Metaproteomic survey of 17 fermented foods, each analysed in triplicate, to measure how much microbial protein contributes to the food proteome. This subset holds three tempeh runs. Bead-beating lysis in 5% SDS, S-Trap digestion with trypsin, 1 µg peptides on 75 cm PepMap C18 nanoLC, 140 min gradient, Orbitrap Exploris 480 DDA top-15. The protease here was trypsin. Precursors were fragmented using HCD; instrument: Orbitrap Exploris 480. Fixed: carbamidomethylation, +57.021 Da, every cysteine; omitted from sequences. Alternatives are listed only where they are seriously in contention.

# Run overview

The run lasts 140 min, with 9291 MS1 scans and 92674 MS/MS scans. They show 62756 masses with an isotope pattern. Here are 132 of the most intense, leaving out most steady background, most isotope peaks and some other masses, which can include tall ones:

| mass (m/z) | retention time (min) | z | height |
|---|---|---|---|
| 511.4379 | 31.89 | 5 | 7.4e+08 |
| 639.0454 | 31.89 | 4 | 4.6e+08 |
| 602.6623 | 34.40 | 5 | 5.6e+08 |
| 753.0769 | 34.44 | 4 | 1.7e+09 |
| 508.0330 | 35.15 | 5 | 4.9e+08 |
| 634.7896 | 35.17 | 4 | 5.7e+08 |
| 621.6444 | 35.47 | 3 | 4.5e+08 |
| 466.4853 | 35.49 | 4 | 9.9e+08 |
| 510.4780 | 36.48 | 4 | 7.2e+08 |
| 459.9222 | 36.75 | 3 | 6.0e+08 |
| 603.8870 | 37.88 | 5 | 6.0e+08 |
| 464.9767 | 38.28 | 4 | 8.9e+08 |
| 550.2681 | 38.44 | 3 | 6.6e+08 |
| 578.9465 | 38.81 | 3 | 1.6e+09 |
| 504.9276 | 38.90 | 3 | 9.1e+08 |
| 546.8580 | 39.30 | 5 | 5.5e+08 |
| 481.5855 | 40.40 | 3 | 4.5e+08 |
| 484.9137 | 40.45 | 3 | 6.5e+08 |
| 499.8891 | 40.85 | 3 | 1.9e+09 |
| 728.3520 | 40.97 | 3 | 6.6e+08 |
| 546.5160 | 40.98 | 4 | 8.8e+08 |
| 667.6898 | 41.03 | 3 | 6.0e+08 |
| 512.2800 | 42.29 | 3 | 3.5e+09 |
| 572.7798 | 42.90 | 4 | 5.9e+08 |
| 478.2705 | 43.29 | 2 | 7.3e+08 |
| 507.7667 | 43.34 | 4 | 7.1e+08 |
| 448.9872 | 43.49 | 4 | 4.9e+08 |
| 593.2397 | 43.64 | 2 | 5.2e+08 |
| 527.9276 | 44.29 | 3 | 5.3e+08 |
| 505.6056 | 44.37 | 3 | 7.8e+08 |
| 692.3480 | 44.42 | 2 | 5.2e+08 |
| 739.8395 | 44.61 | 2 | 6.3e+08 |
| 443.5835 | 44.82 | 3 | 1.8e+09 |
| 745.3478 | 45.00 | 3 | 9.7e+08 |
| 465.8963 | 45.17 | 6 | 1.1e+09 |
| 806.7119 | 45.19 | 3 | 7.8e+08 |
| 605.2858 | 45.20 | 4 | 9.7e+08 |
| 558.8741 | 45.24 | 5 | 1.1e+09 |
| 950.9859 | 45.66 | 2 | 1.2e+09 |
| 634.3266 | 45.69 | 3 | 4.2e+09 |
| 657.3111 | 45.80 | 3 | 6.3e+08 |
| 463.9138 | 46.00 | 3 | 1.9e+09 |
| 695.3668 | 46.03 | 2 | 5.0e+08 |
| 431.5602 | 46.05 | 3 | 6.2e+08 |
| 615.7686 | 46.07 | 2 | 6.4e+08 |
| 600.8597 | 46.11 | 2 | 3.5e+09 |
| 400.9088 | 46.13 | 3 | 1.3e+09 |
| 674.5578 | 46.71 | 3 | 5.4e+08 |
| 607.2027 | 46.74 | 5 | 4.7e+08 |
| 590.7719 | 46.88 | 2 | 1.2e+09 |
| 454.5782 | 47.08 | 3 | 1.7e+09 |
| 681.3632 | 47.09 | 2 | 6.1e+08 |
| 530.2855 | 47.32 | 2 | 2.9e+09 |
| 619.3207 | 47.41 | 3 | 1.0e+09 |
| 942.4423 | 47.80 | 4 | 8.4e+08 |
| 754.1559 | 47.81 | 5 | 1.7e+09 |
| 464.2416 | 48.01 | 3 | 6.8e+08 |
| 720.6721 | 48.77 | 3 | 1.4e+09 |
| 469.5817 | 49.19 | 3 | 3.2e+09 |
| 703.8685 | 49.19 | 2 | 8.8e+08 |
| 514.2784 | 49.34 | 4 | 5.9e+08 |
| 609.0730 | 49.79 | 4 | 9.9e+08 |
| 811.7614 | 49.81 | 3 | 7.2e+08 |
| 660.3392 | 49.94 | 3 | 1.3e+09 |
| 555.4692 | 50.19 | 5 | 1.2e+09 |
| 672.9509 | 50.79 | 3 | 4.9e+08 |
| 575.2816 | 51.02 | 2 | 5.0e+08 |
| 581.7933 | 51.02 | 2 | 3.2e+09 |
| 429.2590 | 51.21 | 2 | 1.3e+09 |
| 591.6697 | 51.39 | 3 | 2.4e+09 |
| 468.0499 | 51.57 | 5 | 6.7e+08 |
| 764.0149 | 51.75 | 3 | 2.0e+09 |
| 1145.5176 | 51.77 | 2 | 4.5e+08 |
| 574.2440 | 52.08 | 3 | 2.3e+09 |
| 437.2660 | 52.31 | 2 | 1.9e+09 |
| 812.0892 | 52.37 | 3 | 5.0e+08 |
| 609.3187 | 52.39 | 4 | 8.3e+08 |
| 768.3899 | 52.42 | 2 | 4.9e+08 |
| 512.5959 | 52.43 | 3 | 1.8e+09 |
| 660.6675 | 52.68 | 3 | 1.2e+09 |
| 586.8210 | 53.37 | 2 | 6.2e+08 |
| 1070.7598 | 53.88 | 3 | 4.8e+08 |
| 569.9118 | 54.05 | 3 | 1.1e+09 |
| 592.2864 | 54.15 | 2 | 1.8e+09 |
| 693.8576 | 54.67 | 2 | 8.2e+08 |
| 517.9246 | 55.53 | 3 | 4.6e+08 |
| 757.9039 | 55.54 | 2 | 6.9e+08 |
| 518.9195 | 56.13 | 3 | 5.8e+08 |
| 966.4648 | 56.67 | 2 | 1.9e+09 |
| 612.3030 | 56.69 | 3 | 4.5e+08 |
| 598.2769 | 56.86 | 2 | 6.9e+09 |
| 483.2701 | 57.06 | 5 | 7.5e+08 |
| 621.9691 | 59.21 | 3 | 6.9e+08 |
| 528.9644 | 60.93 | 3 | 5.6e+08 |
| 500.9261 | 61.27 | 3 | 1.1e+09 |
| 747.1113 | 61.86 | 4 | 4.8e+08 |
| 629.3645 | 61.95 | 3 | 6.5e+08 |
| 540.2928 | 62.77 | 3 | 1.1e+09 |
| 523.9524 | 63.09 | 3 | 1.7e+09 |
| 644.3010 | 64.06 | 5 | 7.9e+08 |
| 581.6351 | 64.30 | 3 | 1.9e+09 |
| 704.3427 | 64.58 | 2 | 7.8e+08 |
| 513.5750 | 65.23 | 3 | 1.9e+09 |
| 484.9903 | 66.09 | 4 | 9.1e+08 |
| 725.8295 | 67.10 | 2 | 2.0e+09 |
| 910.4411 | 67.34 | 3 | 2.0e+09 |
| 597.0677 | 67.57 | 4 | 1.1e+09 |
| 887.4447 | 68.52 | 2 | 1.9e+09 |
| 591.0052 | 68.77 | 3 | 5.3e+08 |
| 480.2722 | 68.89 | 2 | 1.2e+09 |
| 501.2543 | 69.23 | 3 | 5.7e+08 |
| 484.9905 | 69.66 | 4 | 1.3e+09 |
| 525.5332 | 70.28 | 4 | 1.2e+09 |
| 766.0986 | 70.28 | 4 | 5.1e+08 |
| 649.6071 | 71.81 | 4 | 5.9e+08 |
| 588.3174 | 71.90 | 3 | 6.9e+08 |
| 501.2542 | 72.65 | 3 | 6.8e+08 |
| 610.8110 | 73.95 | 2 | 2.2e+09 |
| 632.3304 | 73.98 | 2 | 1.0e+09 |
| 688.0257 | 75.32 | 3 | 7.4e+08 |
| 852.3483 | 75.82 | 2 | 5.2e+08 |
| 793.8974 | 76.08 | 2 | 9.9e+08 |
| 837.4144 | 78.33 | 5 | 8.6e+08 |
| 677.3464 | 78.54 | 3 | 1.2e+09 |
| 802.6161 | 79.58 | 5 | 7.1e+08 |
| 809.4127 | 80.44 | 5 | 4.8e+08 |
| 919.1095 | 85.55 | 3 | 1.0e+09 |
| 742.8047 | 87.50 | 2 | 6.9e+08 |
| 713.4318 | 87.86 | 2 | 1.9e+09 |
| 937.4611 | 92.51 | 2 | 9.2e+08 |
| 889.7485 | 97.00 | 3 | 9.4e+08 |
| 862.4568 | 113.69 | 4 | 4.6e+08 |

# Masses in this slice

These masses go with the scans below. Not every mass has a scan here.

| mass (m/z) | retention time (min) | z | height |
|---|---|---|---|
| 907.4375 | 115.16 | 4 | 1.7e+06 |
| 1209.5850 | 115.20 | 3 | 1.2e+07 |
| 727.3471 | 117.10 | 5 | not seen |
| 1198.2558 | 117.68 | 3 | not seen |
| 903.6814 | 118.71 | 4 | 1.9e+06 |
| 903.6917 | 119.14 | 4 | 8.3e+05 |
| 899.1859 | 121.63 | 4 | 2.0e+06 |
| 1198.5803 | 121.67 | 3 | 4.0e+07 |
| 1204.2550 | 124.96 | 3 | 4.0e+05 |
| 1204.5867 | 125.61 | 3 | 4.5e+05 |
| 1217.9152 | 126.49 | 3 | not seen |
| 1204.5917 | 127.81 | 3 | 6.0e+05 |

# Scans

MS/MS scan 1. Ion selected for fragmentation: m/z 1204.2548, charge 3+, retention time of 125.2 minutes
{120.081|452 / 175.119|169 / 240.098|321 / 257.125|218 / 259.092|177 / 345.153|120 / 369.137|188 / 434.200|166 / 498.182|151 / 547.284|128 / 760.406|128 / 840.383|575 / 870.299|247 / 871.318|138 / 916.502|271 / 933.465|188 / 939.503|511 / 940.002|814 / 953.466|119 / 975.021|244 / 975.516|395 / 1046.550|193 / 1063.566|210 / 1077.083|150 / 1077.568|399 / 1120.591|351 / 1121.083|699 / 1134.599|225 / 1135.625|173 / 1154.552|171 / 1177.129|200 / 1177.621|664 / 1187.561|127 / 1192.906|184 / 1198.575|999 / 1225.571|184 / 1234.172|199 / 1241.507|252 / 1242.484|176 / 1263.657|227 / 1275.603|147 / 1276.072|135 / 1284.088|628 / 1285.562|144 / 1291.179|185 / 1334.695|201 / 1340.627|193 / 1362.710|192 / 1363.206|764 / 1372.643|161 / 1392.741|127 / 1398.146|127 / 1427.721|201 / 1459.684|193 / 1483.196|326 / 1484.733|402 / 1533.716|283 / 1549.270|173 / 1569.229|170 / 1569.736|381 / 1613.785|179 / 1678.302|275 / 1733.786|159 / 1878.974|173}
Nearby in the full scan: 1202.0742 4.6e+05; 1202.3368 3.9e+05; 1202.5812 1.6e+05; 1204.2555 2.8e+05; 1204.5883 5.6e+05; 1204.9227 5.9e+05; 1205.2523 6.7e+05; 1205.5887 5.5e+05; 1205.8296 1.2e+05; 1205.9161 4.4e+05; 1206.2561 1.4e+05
Top candidate: QQEEENEGSNILSGFAPEFLKEAFGVNMQIVR
Probability: 90%
Ions assigned: y1 175.119, y6 760.406, y8 916.502, y9 1063.566, y10 1134.599, y11 1263.657, y16++ 939.503, y17++ 975.021, y19++ 1077.083, y20++ 1120.591, y21++ 1177.129, y25++ 1362.710, b2 257.125, b16 1733.786, b27++ 1483.196, y9-NH3 1046.550, b2-NH3 240.098, b3-NH3 369.137, b4-NH3 498.182, b7-NH3 870.299, b11-NH3 1241.507, precursor-NH3+++ 1198.575, immonium F 120.081, y16++ isotope 940.002, y17++ isotope 975.516, y20++ isotope 1121.083

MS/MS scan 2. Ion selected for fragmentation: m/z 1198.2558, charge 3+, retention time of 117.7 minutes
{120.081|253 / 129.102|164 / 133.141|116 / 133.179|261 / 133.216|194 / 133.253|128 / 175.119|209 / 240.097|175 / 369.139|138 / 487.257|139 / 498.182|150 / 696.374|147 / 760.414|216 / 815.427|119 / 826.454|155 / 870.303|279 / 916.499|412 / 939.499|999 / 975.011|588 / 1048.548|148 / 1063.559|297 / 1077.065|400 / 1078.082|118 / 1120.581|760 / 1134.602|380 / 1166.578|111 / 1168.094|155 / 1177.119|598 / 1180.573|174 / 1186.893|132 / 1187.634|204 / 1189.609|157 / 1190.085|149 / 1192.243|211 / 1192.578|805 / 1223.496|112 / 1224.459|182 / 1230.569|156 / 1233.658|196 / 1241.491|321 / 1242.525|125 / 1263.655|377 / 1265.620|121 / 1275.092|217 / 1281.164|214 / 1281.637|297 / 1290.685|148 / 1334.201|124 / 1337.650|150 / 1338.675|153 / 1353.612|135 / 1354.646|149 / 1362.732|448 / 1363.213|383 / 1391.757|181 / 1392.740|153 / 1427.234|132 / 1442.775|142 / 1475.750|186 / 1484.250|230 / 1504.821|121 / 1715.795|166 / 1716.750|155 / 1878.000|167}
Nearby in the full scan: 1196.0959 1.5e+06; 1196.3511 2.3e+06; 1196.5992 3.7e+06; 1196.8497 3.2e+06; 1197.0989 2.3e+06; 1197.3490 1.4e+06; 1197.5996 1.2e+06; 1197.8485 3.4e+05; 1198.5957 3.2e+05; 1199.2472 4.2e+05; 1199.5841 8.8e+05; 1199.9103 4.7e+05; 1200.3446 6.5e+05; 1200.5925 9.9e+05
Relative to scan 1, the neutral mass is about 18.00 Da lighter. Shared peaks include scan 1's y10, y11, y16++, y17++, y19++, y20++, y21++ and y25++.
Top candidate: QQEEE(-18.01)NEGSNILSGFAPEFLKEAFGVNMQIVR
Probability: 80%
Close rivals: QQEE(-18.01)ENEGSNILSGFAPEFLKEAFGVNMQIVR (10%)
The peaks do not settle the modification site.
Ions assigned (best match): y1 175.119, y6 760.414, y8 916.499, y9 1063.559, y10 1134.602, y11 1263.655, y12 1391.757, y12++ 696.374, y13 1504.821, y14++ 826.454, y16 1878.000, y16++ 939.499, y17++ 975.011, y18++ 1048.548, y19++ 1077.065, y20++ 1120.581, y21++ 1177.119, y22++ 1233.658, y23++ 1290.685, y24++ 1334.201, y25++ 1362.732, y26++ 1427.234, y27++ 1484.250, b12 1353.612, y21-H2O++ 1168.094, y27-NH3++ 1475.750, b2-NH3 240.097, b3-NH3 369.139, b4-NH3 498.182, b11-NH3 1223.496, precursor-H2O+++ 1192.243, precursor-NH3+++ 1192.578, int PEFL 487.257, immonium F 120.081

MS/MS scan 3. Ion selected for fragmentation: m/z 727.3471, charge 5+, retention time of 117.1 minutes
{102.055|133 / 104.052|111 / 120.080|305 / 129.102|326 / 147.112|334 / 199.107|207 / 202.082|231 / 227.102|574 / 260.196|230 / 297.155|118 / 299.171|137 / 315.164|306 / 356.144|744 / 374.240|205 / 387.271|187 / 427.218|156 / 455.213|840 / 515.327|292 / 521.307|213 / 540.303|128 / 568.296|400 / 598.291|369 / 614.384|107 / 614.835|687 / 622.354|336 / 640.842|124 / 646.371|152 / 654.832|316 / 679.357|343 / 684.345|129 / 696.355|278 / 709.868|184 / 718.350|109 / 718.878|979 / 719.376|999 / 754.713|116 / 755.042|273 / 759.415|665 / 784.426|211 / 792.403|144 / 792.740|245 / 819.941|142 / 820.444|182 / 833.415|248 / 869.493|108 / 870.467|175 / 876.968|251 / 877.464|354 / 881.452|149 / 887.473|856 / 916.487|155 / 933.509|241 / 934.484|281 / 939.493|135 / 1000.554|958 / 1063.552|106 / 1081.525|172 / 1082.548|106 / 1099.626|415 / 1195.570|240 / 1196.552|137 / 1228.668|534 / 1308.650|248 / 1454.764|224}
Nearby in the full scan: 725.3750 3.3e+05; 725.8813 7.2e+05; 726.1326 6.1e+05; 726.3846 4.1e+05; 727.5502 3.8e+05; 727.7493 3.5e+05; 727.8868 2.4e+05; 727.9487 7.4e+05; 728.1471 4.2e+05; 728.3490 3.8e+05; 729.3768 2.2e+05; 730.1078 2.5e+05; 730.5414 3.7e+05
Top candidate: QQEEENEGSNILSGFAPEFLKEAFGVNMQIVR with a sodium ion in place of a proton (+21.982 Da) (unlocalised)
Probability: 40%
Ions assigned: y3 387.271, y4 515.327, y5 646.371, y8 916.487, y9 1063.552, y20+++ 754.713, y21+++ 792.403, immonium E 102.055, immonium M 104.052, immonium F 120.080, y20+++ isotope 755.042, y21+++ isotope 792.740

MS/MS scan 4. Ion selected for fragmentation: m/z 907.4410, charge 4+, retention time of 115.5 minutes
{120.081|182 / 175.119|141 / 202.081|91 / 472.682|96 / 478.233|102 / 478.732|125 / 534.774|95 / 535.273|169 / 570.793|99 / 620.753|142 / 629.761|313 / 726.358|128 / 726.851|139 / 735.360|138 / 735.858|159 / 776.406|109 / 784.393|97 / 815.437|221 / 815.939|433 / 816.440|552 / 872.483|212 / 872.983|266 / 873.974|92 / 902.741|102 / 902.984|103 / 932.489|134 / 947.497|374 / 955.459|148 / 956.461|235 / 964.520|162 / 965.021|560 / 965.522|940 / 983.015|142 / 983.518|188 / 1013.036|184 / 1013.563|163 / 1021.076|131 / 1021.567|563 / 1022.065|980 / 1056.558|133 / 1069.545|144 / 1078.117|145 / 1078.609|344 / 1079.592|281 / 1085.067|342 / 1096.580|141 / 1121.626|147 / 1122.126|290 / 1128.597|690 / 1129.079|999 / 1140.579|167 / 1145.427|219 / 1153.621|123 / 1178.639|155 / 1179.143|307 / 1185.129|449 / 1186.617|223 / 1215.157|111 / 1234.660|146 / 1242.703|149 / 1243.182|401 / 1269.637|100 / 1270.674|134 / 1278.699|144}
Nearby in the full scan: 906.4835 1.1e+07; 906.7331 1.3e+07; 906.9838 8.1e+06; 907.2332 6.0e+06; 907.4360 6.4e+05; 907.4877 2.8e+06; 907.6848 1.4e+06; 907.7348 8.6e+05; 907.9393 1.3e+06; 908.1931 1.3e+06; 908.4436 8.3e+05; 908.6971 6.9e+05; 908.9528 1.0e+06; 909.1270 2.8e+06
Against scan 1, the neutral mass is about 15.99 Da heavier. Recurring here: scan 1's y1. Moved by the same mass, divided by the ion's charge: scan 1's y6 to 776.406, y8 to 932.489, y16++ to 947.497, y17++ to 983.015, y19++ to 1085.067.
Top candidate: QQEEENEGSNILSGFAPEFLKEAFGVNM(+15.99)QIVR
Probability: 90%
Ions assigned: y1 175.119, y6 776.406, y8 932.489, y16++ 947.497, y17++ 983.015, y18++ 1056.558, y19++ 1085.067, y20++ 1128.597, y21++ 1185.129, b10 1145.427, y20-CH4SO++ 1096.580, immonium F 120.081, y17++ isotope 983.518

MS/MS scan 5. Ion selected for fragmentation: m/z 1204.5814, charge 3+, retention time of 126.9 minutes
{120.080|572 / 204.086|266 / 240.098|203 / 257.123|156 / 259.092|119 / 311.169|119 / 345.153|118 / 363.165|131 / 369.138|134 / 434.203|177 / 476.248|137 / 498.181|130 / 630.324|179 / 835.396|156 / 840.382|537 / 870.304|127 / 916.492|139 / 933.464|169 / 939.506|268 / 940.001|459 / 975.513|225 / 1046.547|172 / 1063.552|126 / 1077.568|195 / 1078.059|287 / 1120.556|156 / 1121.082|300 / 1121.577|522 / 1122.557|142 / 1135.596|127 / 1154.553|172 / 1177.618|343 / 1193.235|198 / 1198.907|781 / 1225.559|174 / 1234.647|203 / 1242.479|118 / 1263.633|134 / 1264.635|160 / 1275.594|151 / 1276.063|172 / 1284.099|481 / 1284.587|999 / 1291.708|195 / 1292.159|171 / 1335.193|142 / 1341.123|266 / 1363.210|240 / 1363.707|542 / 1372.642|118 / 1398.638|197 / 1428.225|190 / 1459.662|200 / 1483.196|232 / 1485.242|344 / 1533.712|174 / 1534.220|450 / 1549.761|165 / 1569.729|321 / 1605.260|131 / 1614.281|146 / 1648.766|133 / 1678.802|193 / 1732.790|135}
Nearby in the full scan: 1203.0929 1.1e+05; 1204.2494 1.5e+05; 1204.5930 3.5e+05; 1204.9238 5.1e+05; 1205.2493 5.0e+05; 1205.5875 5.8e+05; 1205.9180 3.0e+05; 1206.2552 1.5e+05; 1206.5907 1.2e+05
Top candidate: QQEEENEGSNILSGFAPEFLKEAFGVN(+0.98)MQIVR
Probability: 45%
Close rivals: QQEEENEGSNILSGFAPEFLKEAFGVNMQ(+0.98)IVR (25%)
The peaks do not settle the modification site.
Ions assigned (best match): y10 1135.596, y11 1264.635, y16++ 940.001, y17++ 975.513, y19++ 1077.568, y20++ 1121.082, y21++ 1177.618, y25++ 1363.210, b2 257.123, y29-NH3++ 1605.260, b2-NH3 240.098, b3-NH3 369.138, b4-NH3 498.181, b7-NH3 870.304, precursor-NH3+++ 1198.907, int SGFA 363.165, immonium F 120.080, y20++ isotope 1121.577, y25++ isotope 1363.707

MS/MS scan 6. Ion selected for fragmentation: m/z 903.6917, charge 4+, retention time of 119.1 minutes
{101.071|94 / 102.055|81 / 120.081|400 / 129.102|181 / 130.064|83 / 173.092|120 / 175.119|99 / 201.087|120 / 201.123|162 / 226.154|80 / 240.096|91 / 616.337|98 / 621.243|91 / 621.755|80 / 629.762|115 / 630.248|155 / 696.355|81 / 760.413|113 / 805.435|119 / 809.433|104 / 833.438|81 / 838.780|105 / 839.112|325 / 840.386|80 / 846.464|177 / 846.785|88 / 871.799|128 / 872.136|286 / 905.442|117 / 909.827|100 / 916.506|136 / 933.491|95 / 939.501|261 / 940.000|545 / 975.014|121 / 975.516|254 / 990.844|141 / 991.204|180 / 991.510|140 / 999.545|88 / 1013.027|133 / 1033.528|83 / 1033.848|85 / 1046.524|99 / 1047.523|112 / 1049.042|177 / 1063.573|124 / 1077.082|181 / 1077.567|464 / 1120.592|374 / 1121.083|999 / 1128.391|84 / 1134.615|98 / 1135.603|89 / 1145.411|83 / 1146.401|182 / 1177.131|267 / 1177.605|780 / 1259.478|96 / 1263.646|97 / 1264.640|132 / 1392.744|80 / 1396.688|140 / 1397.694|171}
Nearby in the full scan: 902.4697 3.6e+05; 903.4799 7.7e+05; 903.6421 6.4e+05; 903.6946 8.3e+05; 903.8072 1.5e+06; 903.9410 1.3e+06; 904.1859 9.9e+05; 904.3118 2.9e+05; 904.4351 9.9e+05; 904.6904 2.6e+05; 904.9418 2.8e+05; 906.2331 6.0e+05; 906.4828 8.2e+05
Top candidate: QQEEENEGSNILSGFAPEFLKEAFGVNMQIVR as its M+1 isotope
Probability: 15%
Close rivals: QQEEEN(+0.98)EGSNILSGFAPEFLKEAFGVNMQIVR (5%); QQEEENEGSN(+0.98)ILSGFAPEFLKEAFGVNMQIVR (5%)
Ions assigned (best match): y1 175.119, y6 760.413, y8 916.506, y9 1063.573, y10 1134.615, y11 1263.646, y16++ 939.501, y17++ 975.014, y19++ 1077.082, y20++ 1120.592, y21++ 1177.131, b10 1145.411, y9-NH3 1046.524, b2-NH3 240.096, b10-NH3 1128.391, a1 101.071, immonium E 102.055, immonium F 120.081, y16++ isotope 940.000, y17++ isotope 975.516, y9-NH3 isotope 1047.523, y11 isotope 1264.640

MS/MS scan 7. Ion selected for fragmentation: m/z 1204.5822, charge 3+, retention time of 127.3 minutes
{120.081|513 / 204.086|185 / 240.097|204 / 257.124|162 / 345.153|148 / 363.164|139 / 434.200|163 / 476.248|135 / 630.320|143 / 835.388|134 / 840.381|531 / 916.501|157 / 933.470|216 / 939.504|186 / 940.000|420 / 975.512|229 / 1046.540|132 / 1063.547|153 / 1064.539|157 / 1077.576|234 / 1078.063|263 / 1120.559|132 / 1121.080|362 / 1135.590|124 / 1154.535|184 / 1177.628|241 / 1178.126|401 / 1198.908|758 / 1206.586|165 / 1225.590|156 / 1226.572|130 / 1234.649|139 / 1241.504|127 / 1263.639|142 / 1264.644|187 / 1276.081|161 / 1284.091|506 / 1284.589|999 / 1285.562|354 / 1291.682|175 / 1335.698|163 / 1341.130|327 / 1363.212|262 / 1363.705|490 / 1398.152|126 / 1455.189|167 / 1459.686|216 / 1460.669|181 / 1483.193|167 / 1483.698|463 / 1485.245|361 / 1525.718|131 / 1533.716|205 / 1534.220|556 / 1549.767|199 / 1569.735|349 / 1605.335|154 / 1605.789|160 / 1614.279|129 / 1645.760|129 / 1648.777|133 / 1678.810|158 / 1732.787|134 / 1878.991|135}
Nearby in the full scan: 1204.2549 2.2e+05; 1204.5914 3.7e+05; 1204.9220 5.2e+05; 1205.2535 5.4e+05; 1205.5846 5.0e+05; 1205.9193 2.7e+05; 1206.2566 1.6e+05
Top candidate: QQEEENEGSNILSGFAPEFLKEAFGVN(+0.98)MQIVR
Probability: 30%
Close rivals: QQEEENEGSNILSGFAPEFLKEAFGVNMQ(+0.98)IVR (10%)
The peaks do not settle the modification site.
Ions assigned (best match): y10 1135.590, y11 1264.644, y16 1878.991, y16++ 940.000, y17++ 975.512, y19++ 1077.576, y20++ 1121.080, y21++ 1177.628, y25++ 1363.212, b2 257.124, b27++ 1483.698, b2-NH3 240.097, b11-NH3 1241.504, precursor-NH3+++ 1198.908, immonium F 120.081, y21++ isotope 1178.126, y25++ isotope 1363.705

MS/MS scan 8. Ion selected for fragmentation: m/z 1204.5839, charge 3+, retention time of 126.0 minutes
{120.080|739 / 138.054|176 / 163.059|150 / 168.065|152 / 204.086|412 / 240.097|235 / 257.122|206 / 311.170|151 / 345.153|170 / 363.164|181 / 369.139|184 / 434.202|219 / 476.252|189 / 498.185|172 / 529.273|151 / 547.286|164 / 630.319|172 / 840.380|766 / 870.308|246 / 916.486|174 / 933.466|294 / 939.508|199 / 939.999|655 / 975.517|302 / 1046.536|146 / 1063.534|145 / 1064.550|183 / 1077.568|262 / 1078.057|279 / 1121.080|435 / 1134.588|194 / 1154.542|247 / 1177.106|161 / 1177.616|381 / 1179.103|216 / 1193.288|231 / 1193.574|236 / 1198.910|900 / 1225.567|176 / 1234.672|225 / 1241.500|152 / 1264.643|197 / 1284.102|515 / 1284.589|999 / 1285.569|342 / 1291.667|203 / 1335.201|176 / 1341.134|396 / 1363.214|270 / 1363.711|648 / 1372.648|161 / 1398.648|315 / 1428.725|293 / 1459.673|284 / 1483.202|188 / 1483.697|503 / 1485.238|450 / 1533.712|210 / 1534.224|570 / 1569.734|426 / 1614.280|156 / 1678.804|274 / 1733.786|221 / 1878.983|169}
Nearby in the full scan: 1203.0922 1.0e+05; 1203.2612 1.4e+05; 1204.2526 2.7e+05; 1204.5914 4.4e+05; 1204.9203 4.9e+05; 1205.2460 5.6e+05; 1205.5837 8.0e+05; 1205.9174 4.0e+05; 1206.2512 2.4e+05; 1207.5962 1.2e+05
Relative to scan 1, the neutral mass is about 0.99 Da heavier. The peaks in common include scan 1's b2 and b16. Moved by the same mass, divided by the ion's charge: that scan's b27++ to 1483.697, y9 to 1064.550, y11 to 1264.643, y16++ to 939.999, y17++ to 975.517.
Top candidate: QQEEENEGSNILSGFAPEFLKEAFGVN(+0.98)MQIVR
Probability: 55%
Close rivals: QQEEENEGSNILSGFAPEFLKEAFGVNMQ(+0.98)IVR (25%)
The peaks do not settle the modification site.
Ions assigned (best match): y9 1064.550, y11 1264.643, y16 1878.983, y16++ 939.999, y17++ 975.517, y19++ 1077.568, y20++ 1121.080, y21++ 1177.616, y25++ 1363.214, b2 257.122, b16 1733.786, b27++ 1483.697, b2-NH3 240.097, b3-NH3 369.139, b4-NH3 498.185, b7-NH3 870.308, b11-NH3 1241.500, precursor-NH3+++ 1198.910, int KEAF 476.252, immonium F 120.080, y25++ isotope 1363.711

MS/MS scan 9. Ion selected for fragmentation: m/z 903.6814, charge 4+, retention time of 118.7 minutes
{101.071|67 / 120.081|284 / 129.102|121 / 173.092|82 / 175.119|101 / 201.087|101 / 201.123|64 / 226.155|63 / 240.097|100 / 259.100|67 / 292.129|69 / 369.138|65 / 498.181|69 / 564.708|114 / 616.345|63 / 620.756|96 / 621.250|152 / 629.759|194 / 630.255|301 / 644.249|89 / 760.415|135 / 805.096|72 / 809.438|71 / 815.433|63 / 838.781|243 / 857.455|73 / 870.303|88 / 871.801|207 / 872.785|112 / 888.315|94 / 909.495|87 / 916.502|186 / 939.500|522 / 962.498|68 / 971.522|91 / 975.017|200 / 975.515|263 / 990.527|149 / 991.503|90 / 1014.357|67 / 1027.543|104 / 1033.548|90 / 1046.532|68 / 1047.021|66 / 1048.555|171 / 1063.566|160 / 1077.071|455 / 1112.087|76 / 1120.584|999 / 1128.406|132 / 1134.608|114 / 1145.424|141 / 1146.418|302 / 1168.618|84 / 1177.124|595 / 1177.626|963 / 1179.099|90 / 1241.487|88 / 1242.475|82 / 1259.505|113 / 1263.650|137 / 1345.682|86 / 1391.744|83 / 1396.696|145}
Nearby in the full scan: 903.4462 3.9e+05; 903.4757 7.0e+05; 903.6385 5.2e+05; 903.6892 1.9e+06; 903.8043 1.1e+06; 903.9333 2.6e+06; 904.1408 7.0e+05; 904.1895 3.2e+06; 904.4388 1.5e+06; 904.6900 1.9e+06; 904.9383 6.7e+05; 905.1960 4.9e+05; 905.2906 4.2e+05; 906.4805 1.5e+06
Compared with scan 1, this peptide measures about 0.95 Da heavier. The peaks in common include that scan's y9, y10, y11, y16++, y17++, y19++, y20++ and y21++.
Top candidate: QQEEEN(+0.98)EGSNILSGFAPEFLKEAFGVNMQIVR
Probability: 50%
Close rivals: QQEEENEGSN(+0.98)ILSGFAPEFLKEAFGVNMQIVR (25%); Q(+0.98)QEEENEGSNILSGFAPEFLKEAFGVNMQIVR (5%)
The peaks do not settle the modification site.
Ions assigned (best match): y1 175.119, y6 760.415, y8 916.502, y9 1063.566, y10 1134.608, y11 1263.650, y12 1391.744, y16++ 939.500, y17++ 975.017, y18++ 1048.555, y19++ 1077.071, y20++ 1120.584, y21++ 1177.124, b5 644.249, b7 888.315, b10 1146.418, b11 1259.505, y9-NH3 1046.532, y21-NH3++ 1168.618, b2-NH3 240.097, b3-NH3 369.138, b4-NH3 498.181, b7-H2O 870.303, b9-H2O 1014.357, b10-H2O 1128.406, b11-H2O 1241.487, b11-NH3 1242.475, a1 101.071, int EA-CO 173.092, int EA 201.087, int LS 201.123, int SGF 292.129, immonium F 120.081, y17++ isotope 975.515, y21++ isotope 1177.626

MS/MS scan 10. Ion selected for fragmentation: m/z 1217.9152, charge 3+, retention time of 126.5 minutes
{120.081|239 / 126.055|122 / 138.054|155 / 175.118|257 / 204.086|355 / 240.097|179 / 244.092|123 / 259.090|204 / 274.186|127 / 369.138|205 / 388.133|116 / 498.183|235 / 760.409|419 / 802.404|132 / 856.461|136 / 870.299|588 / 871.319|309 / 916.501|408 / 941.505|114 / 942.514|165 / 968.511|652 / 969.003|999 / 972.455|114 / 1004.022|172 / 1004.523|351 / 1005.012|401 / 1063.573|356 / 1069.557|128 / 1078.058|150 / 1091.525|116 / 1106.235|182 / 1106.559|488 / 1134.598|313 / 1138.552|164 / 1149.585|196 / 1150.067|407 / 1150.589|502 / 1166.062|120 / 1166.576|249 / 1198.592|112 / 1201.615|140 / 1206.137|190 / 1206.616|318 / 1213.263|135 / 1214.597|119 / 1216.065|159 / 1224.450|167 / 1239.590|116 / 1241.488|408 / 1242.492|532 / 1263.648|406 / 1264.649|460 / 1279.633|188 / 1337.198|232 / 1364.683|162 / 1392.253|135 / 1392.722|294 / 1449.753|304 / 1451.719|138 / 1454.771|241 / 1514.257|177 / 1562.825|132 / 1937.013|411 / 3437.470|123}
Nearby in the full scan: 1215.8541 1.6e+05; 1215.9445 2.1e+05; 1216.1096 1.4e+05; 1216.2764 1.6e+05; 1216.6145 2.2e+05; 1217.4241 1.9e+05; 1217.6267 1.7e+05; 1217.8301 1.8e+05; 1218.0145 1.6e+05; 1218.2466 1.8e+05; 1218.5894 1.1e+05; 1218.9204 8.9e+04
Compared with scan 1, this peptide measures about 40.98 Da heavier. Shared peaks include scan 1's y1, y6, y8, y9, y10 and y11.
Top candidate: (-17.03)-QQEEENEGSNILSGFAP(+15.99)EFLK(+42.01)EAFGVNMQIVR
Probability: 90%
Ions assigned: y1 175.118, y2 274.186, y6 760.409, y8 916.501, y9 1063.573, y10 1134.598, y11 1263.648, y16++ 968.511, y17++ 1004.022, y20++ 1149.585, y21++ 1206.137, b2 240.097, b3 369.138, b4 498.183, b7 870.299, b11 1241.488, b11-NH3 1224.450, int EEE 388.133, immonium F 120.081, y17++ isotope 1004.523, b11 isotope 1242.492, y11 isotope 1264.649

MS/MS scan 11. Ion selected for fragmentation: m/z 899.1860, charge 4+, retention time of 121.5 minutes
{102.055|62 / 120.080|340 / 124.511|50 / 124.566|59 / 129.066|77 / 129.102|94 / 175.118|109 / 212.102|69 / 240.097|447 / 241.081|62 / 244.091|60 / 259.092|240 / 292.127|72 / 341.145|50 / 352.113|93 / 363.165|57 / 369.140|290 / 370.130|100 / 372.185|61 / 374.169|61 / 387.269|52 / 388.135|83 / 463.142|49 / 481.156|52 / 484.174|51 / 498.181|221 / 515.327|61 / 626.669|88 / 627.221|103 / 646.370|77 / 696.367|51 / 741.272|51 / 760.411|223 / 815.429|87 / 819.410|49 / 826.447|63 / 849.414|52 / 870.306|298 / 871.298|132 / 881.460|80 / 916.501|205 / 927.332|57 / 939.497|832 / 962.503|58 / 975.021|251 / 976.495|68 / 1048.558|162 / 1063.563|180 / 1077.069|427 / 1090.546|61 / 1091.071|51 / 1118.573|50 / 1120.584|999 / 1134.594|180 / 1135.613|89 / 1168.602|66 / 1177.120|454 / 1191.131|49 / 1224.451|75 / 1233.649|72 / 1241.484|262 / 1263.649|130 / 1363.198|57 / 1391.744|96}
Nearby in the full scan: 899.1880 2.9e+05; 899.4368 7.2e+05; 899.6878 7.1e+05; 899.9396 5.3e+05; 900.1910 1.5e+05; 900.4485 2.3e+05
Relative to scan 1, this peptide measures about 17.03 Da lighter. The peaks in common include scan 1's y9, y10, y11, y16++, y17++, y19++, y20++ and y21++. Moved by the same mass: scan 1's b2 to 240.097.
Top candidate: (-17.03)-QQEEENEGSNILSGFAPEFLKEAFGVNMQIVR
Probability: 99%
Ions assigned: y1 175.118, y3 387.269, y4 515.327, y5 646.370, y6 760.411, y8 916.501, y9 1063.563, y10 1134.594, y11 1263.649, y12 1391.744, y12++ 696.367, y14++ 826.447, y16++ 939.497, y16+++ 626.669, y17++ 975.021, y18++ 1048.558, y19++ 1077.069, y20++ 1120.584, y21++ 1177.120, y22++ 1233.649, b2 240.097, b3 369.140, b4 498.181, b5 627.221, b6 741.272, b7 870.306, b8 927.332, b11 1241.484, y21-NH3++ 1168.602, b3-NH3 352.113, b4-NH3 481.156, b11-NH3 1224.451, a2 212.102, a3 341.145, int EE-H2O 241.081, int EN 244.091, int EE 259.092, int SGF 292.127, int SGFA 363.165, int GSNI 372.185, int PEF 374.169, int EEE 388.135, immonium E 102.055, immonium F 120.080

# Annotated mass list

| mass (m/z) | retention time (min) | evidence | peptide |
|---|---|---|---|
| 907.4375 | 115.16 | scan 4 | QQEEENEGSNILSGFAPEFLKEAFGVNM(+15.99)QIVR |
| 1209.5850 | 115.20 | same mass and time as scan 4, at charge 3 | QQEEENEGSNILSGFAPEFLKEAFGVNM(+15.99)QIVR |
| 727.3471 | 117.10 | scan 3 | QQEEENEGSNILSGFAPEFLKEAFGVNMQIVR + a sodium ion in place of a proton (+21.982 Da) (site open) (only a guess) |
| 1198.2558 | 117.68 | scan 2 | QQEEE(-18.01)NEGSNILSGFAPEFLKEAFGVNMQIVR (site uncertain) |
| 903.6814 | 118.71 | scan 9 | QQEEEN(+0.98)EGSNILSGFAPEFLKEAFGVNMQIVR (site uncertain) |
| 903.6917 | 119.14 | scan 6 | QQEEENEGSNILSGFAPEFLKEAFGVNMQIVR as its M+1 isotope (only a guess) |
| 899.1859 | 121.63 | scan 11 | (-17.03)-QQEEENEGSNILSGFAPEFLKEAFGVNMQIVR |
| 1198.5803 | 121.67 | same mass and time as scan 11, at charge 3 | (-17.03)-QQEEENEGSNILSGFAPEFLKEAFGVNMQIVR |
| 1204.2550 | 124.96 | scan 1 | QQEEENEGSNILSGFAPEFLKEAFGVNMQIVR |
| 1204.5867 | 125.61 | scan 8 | QQEEENEGSNILSGFAPEFLKEAFGVN(+0.98)MQIVR (uncertain) |
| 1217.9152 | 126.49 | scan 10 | (-17.03)-QQEEENEGSNILSGFAP(+15.99)EFLK(+42.01)EAFGVNMQIVR |
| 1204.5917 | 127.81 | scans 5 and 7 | QQEEENEGSNILSGFAPEFLKEAFGVN(+0.98)MQIVR (only a guess) |